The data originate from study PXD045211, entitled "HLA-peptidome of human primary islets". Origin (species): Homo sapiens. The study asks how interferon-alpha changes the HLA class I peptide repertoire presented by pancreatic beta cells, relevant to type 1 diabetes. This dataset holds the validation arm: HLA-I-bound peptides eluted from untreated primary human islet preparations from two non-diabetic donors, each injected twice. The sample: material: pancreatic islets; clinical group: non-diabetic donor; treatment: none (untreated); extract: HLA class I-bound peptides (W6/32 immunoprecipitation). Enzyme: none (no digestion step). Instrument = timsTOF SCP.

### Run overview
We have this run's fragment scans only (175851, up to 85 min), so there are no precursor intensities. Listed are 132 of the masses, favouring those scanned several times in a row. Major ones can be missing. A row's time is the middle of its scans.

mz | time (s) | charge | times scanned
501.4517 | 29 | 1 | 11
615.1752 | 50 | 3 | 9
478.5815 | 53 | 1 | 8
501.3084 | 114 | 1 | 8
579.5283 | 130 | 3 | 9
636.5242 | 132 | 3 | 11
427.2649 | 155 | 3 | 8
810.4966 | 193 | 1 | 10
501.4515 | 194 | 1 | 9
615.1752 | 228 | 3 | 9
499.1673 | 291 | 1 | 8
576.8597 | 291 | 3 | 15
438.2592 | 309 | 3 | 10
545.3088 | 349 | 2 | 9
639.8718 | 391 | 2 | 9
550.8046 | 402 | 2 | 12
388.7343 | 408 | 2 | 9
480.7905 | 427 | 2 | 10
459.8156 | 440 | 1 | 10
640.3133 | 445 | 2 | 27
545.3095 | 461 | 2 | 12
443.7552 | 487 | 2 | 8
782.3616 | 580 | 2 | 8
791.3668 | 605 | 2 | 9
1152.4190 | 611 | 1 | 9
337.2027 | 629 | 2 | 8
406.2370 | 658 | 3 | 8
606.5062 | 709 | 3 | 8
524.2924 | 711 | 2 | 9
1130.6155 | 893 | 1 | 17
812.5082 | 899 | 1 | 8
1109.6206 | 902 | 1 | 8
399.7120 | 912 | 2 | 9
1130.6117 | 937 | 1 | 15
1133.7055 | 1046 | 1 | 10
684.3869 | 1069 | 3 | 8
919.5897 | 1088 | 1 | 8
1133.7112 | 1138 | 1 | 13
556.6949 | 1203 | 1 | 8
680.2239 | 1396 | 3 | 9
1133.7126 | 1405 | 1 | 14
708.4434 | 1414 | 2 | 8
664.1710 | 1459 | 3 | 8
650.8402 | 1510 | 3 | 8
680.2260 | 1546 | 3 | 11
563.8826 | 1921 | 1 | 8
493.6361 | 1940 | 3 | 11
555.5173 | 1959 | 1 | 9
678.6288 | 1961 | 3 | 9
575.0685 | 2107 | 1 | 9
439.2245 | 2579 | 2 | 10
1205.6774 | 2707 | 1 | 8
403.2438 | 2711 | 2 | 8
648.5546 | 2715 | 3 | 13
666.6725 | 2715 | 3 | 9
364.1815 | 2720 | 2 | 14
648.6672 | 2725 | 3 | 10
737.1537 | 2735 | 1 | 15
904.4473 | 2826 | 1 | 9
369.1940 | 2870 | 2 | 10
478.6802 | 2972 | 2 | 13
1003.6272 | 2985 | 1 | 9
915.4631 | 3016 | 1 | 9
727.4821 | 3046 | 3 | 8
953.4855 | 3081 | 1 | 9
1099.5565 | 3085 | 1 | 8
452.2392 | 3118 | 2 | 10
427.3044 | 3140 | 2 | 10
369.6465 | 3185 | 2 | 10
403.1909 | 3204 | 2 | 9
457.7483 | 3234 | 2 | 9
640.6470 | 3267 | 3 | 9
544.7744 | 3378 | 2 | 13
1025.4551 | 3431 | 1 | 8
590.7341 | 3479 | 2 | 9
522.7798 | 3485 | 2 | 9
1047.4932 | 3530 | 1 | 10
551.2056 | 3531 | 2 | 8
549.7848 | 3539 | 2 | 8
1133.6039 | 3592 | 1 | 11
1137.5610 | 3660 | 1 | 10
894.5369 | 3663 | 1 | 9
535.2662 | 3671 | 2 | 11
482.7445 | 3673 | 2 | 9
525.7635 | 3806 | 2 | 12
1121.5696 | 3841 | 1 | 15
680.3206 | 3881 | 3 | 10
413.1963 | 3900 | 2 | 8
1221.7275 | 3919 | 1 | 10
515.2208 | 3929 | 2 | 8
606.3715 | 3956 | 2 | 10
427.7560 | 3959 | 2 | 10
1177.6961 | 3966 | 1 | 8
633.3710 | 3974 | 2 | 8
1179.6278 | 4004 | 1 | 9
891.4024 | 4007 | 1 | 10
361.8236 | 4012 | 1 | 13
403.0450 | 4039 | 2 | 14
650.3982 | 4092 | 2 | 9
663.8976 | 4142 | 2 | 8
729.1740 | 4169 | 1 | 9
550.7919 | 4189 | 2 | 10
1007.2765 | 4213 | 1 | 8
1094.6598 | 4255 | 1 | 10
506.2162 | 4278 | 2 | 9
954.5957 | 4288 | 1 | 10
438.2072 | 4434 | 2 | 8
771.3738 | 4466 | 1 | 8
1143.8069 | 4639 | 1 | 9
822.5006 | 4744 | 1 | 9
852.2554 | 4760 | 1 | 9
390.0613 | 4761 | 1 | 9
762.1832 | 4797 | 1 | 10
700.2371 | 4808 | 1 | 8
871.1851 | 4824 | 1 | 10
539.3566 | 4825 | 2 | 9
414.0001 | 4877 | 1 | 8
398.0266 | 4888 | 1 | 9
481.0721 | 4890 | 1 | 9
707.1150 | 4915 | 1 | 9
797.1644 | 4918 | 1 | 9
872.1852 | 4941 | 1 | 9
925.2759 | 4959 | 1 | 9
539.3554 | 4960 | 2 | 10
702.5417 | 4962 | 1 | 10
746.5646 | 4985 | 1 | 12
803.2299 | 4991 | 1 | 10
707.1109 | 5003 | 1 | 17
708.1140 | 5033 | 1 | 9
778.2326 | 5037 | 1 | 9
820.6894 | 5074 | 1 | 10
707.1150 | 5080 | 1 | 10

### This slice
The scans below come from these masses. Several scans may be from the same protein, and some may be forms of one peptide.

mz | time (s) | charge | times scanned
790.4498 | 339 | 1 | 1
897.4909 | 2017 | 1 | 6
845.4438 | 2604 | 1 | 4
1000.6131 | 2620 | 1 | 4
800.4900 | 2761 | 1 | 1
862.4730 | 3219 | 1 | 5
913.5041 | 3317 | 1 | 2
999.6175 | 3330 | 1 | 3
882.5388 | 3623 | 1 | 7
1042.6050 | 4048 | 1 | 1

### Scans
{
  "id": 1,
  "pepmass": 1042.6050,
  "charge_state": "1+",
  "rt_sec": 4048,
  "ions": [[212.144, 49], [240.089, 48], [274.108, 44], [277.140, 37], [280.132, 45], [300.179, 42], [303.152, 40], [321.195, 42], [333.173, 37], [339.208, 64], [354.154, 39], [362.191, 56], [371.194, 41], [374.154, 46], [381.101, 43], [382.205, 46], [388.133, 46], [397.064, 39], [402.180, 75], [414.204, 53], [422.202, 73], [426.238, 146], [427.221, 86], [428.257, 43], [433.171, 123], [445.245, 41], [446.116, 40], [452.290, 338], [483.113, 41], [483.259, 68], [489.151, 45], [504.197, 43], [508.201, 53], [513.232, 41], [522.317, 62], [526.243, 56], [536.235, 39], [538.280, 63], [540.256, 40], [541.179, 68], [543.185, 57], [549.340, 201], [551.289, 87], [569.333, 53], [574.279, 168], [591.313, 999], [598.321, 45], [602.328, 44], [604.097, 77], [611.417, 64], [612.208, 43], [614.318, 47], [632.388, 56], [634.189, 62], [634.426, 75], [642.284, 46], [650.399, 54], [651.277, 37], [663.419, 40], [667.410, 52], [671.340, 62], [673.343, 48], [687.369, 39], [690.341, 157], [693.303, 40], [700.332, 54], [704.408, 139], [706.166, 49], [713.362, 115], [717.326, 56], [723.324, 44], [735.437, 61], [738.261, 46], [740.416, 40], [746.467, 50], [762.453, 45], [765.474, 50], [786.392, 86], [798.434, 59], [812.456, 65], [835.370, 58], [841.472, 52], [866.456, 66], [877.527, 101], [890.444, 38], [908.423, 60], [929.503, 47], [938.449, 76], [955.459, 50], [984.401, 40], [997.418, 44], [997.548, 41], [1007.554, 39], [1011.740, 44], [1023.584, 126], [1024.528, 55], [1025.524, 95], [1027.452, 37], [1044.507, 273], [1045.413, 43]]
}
What each peak is:
y2 +NF: 280.132
y5 +PIT: 591.313
y6 +L: 704.408
y8 +PQ: 929.503
b3 +LPQ: 339.208
b4 +L: 452.290
b5 +P: 549.340
b8 +ITN: 877.527
y5-NH3: 574.279
y6-NH3: 687.369
b7-NH3: 746.467
PITN internal: 426.238
PQLPIT internal: 650.399
Sequence: LPQLPITNF 98%
From: Filamin-A (FLNA, P21333)

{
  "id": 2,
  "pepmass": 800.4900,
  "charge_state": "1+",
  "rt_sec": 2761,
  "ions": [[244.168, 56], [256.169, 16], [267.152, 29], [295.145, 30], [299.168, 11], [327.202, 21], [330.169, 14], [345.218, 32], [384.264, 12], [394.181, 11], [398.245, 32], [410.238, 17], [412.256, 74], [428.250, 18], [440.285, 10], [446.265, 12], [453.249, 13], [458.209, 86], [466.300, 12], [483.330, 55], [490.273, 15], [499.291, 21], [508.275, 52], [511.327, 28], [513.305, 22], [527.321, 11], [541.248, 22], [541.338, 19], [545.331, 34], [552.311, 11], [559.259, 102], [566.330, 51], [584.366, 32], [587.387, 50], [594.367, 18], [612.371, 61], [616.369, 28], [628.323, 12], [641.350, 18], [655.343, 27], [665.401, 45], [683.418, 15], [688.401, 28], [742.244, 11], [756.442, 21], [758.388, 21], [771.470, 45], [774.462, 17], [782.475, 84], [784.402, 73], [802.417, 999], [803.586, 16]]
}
What each peak is:
y5: 446.265
y6 +V: 545.331
y7 +A: 616.369
b3 +ALA: 256.169
b5 +VG: 412.256
b6 +V: 511.327
b7 +T: 612.371
b8 +A: 683.418
y5-H2O: 428.250
y6-H2O: 527.321
b7-H2O: 594.367
b8-H2O: 665.401
a5: 384.264
a6: 483.330
p-H2O: 782.475
Sequence: ALAVGVTAV 80% / ALAVASVAV 15%
From: Transmembrane protein with metallophosphoesterase domain (TMPPE, Q6ZT21), if the peptide is right

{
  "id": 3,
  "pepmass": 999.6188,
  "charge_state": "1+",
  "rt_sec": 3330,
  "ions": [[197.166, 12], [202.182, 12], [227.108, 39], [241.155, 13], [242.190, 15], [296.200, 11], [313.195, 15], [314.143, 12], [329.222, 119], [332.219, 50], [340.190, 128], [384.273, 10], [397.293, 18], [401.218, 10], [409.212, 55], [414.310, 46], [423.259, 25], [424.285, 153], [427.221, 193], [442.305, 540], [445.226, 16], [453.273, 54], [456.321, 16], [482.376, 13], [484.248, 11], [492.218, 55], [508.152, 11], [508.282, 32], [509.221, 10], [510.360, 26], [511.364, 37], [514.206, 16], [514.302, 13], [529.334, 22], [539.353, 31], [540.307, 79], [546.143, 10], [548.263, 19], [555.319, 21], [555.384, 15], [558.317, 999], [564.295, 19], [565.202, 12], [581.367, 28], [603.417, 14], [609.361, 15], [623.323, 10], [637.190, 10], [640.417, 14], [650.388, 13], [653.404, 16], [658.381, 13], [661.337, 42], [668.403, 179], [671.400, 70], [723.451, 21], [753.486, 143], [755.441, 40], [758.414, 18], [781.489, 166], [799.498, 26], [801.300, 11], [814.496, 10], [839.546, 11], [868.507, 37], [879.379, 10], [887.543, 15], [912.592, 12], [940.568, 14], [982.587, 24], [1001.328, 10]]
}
What each peak is:
y3 +ISI: 332.219
y5 +PE: 558.317
y6 +I: 671.400
y7 +K: 799.498
y8 +L: 912.592
b3 +SLK: 329.222
b4 +I: 442.305
b5 +P: 539.353
b6 +E: 668.403
b7 +I: 781.489
b8 +S: 868.507
y5-H2O: 540.307
b6-H2O: 650.388
a4: 414.310
a5: 511.364
a7: 753.486
p-NH3: 982.587
PE internal: 227.108
LK internal: 242.190
IPE internal: 340.190
PEIS internal: 427.221
IPEI internal: 453.273
Sequence: SLKIPEISI 99%
From: Filamin-A (FLNA, P21333)

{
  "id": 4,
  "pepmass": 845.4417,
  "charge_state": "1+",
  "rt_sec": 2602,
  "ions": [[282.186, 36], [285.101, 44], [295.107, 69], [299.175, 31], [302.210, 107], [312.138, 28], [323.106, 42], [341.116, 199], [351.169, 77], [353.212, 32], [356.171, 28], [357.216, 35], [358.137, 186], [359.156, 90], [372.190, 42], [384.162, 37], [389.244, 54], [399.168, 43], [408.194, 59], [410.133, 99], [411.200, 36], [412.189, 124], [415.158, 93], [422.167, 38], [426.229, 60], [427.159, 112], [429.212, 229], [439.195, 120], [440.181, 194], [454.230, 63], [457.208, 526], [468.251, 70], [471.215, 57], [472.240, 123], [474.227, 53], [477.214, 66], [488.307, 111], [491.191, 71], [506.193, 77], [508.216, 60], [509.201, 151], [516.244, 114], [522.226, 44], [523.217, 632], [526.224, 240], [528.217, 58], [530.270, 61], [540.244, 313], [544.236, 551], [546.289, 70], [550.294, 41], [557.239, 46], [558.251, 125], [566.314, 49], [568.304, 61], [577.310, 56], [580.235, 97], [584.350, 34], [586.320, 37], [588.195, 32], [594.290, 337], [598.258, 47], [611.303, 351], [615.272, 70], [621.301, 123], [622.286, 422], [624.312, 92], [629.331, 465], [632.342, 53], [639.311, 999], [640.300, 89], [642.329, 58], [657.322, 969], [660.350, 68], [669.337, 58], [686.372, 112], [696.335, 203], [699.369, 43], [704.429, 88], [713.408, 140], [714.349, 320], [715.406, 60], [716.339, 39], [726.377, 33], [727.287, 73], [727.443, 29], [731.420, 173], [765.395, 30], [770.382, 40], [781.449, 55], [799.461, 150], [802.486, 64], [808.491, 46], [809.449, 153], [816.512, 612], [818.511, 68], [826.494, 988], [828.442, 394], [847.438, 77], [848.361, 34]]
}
What each peak is:
y3 +IGI: 302.210
y4 +S: 389.244
y5 +V: 488.307
y7 +GD: 660.350
b4: 358.137
b5 +V: 457.208
b6 +S: 544.236
b7 +I: 657.322
b8 +G: 714.349
y7-H2O: 642.329
b4-NH3: 341.116
b5-H2O: 439.195
b5-NH3: 440.181
b6-H2O: 526.224
b7-H2O: 639.311
b7-NH3: 640.300
b8-H2O: 696.335
a5: 429.212
a6: 516.244
a7: 629.331
VSIG internal: 357.216
GDVS internal: 359.156
Sequence: GQGDVSIGI 99%
From: Filamin-A (FLNA, P21333) (or a close relative)

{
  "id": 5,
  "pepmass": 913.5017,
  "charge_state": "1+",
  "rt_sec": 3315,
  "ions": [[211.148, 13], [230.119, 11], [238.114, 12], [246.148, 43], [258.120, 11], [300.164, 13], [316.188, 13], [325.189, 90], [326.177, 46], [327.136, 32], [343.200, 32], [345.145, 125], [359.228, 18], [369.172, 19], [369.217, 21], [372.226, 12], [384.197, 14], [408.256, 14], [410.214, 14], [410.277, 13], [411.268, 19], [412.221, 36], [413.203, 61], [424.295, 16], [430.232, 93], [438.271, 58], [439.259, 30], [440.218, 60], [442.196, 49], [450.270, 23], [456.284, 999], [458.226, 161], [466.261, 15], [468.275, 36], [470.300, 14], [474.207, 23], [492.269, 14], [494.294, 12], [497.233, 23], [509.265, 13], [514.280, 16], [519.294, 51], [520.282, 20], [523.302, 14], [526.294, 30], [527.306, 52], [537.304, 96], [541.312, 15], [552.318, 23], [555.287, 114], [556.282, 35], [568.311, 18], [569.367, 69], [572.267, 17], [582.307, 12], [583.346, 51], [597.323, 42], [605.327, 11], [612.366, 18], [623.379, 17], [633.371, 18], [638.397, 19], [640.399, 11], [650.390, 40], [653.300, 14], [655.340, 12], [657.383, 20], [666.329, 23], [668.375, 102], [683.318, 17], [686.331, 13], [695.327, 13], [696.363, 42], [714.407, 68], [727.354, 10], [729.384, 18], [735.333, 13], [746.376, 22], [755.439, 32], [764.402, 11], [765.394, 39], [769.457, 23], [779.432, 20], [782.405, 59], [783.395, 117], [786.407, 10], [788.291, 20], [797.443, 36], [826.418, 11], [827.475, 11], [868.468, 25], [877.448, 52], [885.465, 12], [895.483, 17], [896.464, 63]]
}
What each peak is:
y2 +NI: 246.148
y3 +I: 359.228
y4 +P: 456.284
y5 +I: 569.367
y7 +AD: 755.439
b3 +SAA: 230.119
b4 +D: 345.145
b5 +I: 458.226
b6 +P: 555.287
b7 +I: 668.375
b8 +N: 782.405
y4-H2O: 438.271
y4-NH3: 439.259
y5-NH3: 552.318
b4-H2O: 327.136
b5-H2O: 440.218
b8-H2O: 764.402
b8-NH3: 765.394
a5: 430.232
p-H2O: 895.483
p-NH3: 896.464
IP internal: 211.148
ADI internal: 300.164
PIN internal: 325.189
DIP internal: 326.177
b6 isotope: 556.282
Sequence: SAADIPINI 99%
From: Filamin-A (FLNA, P21333)

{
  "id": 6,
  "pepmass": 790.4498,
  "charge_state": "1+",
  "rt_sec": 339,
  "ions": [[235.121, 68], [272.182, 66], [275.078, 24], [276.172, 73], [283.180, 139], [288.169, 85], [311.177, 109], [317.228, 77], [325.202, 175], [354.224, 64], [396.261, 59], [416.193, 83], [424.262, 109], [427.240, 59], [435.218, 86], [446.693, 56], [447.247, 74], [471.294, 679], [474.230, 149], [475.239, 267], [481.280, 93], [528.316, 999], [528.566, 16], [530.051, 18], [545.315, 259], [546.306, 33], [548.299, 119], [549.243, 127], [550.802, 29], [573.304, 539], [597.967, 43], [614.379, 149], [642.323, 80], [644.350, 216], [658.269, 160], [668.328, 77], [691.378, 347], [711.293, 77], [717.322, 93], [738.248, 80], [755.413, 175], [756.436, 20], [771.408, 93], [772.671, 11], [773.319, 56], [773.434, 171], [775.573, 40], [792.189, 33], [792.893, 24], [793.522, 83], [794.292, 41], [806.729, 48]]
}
What each peak is:
y5: 471.294
y6 +G: 528.316
y7 +Y: 691.378
b5: 474.230
b6 +V: 573.304
b7 +A: 644.350
a6: 545.315
GPGV internal: 311.177
Sequence: VYGPGVAK 98%
From: Filamin-A (FLNA, P21333)

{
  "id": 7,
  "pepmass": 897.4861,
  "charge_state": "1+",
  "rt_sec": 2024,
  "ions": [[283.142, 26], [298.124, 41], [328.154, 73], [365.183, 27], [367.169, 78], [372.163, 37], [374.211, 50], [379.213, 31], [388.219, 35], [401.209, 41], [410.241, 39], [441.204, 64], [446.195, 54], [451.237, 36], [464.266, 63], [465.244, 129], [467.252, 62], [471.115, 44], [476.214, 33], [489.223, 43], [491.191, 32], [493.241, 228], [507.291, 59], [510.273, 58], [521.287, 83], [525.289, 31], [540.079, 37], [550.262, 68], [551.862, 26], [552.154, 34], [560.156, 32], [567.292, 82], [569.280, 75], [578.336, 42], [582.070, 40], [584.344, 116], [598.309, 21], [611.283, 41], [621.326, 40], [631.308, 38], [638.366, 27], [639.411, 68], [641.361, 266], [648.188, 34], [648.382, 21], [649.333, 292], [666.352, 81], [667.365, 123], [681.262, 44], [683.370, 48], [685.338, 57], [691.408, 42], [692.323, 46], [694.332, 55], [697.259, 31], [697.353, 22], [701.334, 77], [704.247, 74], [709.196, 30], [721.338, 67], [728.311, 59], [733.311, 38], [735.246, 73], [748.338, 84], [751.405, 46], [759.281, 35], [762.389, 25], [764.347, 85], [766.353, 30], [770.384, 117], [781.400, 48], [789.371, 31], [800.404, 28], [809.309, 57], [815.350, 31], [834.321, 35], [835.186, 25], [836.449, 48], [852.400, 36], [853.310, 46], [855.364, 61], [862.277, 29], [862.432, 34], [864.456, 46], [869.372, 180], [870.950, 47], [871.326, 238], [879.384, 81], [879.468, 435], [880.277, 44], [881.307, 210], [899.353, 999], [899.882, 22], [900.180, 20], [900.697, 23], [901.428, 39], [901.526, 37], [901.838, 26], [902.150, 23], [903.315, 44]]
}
What each peak is:
y4: 388.219
y6 +PV: 584.344
y7 +G: 641.361
b5: 510.273
b6 +G: 567.292
b7 +V: 666.352
b5-NH3: 493.241
b6-NH3: 550.262
b7-NH3: 649.333
b8-H2O: 762.389
a7: 638.366
p-H2O: 879.468
QGP internal: 283.142
Sequence: QQGPVGVNV 99%
From: Filamin-A (FLNA, P21333)

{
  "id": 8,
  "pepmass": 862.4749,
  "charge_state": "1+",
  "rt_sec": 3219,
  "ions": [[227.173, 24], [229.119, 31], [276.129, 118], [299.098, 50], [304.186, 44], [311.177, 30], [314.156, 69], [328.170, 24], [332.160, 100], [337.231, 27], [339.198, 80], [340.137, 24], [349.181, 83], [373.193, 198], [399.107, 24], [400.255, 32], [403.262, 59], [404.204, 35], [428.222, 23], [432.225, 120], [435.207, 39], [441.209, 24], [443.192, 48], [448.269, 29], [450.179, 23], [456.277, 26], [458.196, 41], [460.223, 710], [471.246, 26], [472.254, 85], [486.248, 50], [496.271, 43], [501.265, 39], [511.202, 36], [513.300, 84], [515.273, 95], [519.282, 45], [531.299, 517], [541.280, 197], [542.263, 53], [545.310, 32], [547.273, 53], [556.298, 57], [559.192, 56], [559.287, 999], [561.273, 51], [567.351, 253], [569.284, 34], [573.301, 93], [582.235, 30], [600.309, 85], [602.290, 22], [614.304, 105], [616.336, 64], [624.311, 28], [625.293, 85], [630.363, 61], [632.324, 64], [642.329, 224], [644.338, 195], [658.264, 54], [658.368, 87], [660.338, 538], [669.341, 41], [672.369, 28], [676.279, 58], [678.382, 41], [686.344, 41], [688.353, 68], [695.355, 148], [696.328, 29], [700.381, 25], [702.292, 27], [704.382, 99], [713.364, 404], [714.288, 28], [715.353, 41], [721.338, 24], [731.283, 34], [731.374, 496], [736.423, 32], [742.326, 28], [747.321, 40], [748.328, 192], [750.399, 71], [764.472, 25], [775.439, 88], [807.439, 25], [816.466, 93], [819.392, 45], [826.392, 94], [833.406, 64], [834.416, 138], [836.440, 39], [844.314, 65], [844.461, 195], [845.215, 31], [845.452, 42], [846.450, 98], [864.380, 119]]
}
What each peak is:
y3 +TAL: 304.186
y4 +V: 403.262
y6 +FQ: 678.382
y7 +P: 775.439
b3 +SPF: 332.160
b4 +Q: 460.223
b5 +V: 559.287
b6 +T: 660.338
b7 +A: 731.374
y5-H2O: 513.300
b4-NH3: 443.192
b5-H2O: 541.280
b5-NH3: 542.263
b6-H2O: 642.329
b7-H2O: 713.364
a4: 432.225
a5: 531.299
p-H2O: 844.461
p-NH3: 845.452
PFQ internal: 373.193
PFQV internal: 472.254
PFQVT internal: 573.301
PFQVTA internal: 644.338
Sequence: SPFQVTAL 99%
From: Filamin-A (FLNA, P21333)

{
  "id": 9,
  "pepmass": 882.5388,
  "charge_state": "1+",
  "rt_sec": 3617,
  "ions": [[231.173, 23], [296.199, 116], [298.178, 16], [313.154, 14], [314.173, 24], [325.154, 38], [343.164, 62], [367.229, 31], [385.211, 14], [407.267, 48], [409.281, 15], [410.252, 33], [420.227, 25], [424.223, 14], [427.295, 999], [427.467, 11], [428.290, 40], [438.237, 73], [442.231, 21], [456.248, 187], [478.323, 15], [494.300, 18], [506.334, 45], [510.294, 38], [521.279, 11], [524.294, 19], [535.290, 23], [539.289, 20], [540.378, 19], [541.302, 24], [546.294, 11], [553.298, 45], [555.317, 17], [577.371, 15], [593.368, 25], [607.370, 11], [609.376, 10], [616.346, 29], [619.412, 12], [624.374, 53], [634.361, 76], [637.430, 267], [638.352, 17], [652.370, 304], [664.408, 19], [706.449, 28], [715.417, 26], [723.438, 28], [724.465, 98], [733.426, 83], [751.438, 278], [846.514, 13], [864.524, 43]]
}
What each peak is:
y2 +VI: 231.173
y4 +PV: 427.295
y5 +I: 540.378
y6 +P: 637.430
y7 +S: 724.465
b4: 343.164
b5 +I: 456.248
b6 +P: 553.298
b7 +V: 652.370
b8 +V: 751.438
y4-H2O: 409.281
y7-H2O: 706.449
b4-H2O: 325.154
b5-H2O: 438.237
b6-H2O: 535.290
b7-H2O: 634.361
b8-H2O: 733.426
a7: 624.374
a8: 723.438
p-H2O: 864.524
PVV internal: 296.199
SPI internal: 298.178
SSPI internal: 385.211
PIPV internal: 407.267
PIPVV internal: 506.334
Sequence: ASSPIPVVI 99%
From: Filamin-A (FLNA, P21333)

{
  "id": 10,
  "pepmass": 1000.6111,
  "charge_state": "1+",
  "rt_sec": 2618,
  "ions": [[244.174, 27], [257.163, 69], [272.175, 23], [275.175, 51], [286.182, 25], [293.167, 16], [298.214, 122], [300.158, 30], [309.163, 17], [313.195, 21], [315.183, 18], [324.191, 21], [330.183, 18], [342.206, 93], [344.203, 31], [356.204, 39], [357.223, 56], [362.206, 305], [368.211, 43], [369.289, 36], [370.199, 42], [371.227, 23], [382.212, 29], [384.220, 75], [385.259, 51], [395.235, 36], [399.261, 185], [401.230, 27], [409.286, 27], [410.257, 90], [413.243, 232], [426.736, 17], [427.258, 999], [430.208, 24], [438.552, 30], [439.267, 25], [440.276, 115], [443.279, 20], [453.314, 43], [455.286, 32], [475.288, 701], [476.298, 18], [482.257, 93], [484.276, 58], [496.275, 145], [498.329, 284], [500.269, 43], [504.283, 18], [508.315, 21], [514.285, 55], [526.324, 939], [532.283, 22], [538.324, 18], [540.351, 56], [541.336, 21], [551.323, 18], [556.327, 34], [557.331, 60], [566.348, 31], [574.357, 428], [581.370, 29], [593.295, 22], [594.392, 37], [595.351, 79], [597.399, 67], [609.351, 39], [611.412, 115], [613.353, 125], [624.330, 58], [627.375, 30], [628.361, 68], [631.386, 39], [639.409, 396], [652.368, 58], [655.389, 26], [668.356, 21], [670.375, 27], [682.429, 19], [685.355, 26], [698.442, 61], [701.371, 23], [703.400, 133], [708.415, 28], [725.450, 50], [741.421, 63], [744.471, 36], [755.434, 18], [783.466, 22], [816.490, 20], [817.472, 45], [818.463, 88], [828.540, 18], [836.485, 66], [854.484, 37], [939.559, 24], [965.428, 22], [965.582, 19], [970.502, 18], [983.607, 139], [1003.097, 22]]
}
What each peak is:
y2 +QK: 275.175
y3 +S: 362.206
y4 +L: 475.288
y5 +V: 574.357
y6 +E: 703.400
y7 +L: 816.490
b3 +ALL: 298.214
b4 +E: 427.258
b5 +V: 526.324
b6 +L: 639.409
y2-H2O: 257.163
y5-NH3: 557.331
b5-H2O: 508.315
b8-H2O: 836.485
a4: 399.261
a5: 498.329
a6: 611.412
LEV-H2O internal: 324.191
LEV internal: 342.206
LLEV internal: 455.286
y4 isotope: 476.298
Sequence: ALLEVLSQK 99%
From: Filamin-A (FLNA, P21333) (or a close relative)

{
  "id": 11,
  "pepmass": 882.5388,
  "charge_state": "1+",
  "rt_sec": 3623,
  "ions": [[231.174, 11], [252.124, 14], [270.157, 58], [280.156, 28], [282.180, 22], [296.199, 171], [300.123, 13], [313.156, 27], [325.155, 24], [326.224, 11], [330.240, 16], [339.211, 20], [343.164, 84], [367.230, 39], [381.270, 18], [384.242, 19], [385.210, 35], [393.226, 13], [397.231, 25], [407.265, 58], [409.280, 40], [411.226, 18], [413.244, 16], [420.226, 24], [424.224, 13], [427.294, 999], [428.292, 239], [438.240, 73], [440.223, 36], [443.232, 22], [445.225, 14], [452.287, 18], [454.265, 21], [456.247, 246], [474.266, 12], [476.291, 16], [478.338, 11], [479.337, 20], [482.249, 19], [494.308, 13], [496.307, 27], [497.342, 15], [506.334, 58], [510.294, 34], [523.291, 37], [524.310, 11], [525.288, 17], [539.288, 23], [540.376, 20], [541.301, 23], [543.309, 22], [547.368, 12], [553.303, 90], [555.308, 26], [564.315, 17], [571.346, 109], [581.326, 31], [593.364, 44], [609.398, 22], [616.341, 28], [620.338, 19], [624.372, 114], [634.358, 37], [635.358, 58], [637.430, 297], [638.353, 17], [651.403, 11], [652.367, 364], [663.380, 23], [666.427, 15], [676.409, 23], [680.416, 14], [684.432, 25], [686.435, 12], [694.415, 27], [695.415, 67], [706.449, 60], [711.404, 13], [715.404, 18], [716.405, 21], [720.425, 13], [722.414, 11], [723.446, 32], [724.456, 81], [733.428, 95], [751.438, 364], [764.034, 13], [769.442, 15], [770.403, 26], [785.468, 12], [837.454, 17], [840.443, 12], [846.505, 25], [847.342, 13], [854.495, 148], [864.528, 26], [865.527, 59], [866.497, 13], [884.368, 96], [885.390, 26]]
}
The same precursor as scan 9 and at about the same time. Recurring here: scan 9's b6, b7, b8, y2, y4, y5, y6 and y7.
What each peak is:
y2 +VI: 231.174
y3 +V: 330.240
y4 +P: 427.294
y5 +I: 540.376
y6 +P: 637.430
y7 +S: 724.456
b4: 343.164
b5 +I: 456.247
b6 +P: 553.303
b7 +V: 652.367
b8 +V: 751.438
y4-H2O: 409.280
y7-H2O: 706.449
b4-H2O: 325.155
b5-H2O: 438.240
b7-H2O: 634.358
b8-H2O: 733.428
a7: 624.372
a8: 723.446
p-H2O: 864.528
PVV internal: 296.199
SSPI internal: 385.210
PIPV internal: 407.265
PIPVV internal: 506.334
y4 isotope: 428.292
Sequence: ASSPIPVVI 99%
From: Filamin-A (FLNA, P21333)
Apparently also in the isolation window: TPLPTALGL, charge 1, m/z 882.54; its peaks: b5 510.294, y6 571.346, b6 581.326, y7 684.432, b7 694.415

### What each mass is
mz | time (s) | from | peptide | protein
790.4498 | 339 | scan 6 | VYGPGVAK | FLNA
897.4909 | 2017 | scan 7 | QQGPVGVNV | FLNA
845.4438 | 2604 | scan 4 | GQGDVSIGI | FLNA (or a close relative)
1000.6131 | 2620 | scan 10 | ALLEVLSQK | FLNA (or a close relative)
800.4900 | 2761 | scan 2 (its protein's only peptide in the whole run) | ALAVGVTAV (uncertain) | TMPPE, if the peptide is right (rests on one peptide)
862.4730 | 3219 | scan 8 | SPFQVTAL | FLNA
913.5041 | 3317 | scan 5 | SAADIPINI | FLNA
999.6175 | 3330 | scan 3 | SLKIPEISI | FLNA
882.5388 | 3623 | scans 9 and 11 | ASSPIPVVI | FLNA
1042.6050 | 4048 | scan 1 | LPQLPITNF | FLNA

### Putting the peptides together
- Scans 1, 3, 4, 5, 6, 7, 8, 9, 10 and 11: 9 peptides of Filamin-A (FLNA, P21333). These scans cover residues 79-87, 180-188, 774-781, 800-808, 941-949, 1734-1741, 1967-1975, 2031-2039 and 2163-2171 of its 2647 residues. 2 of the peptides could also come from a close relative.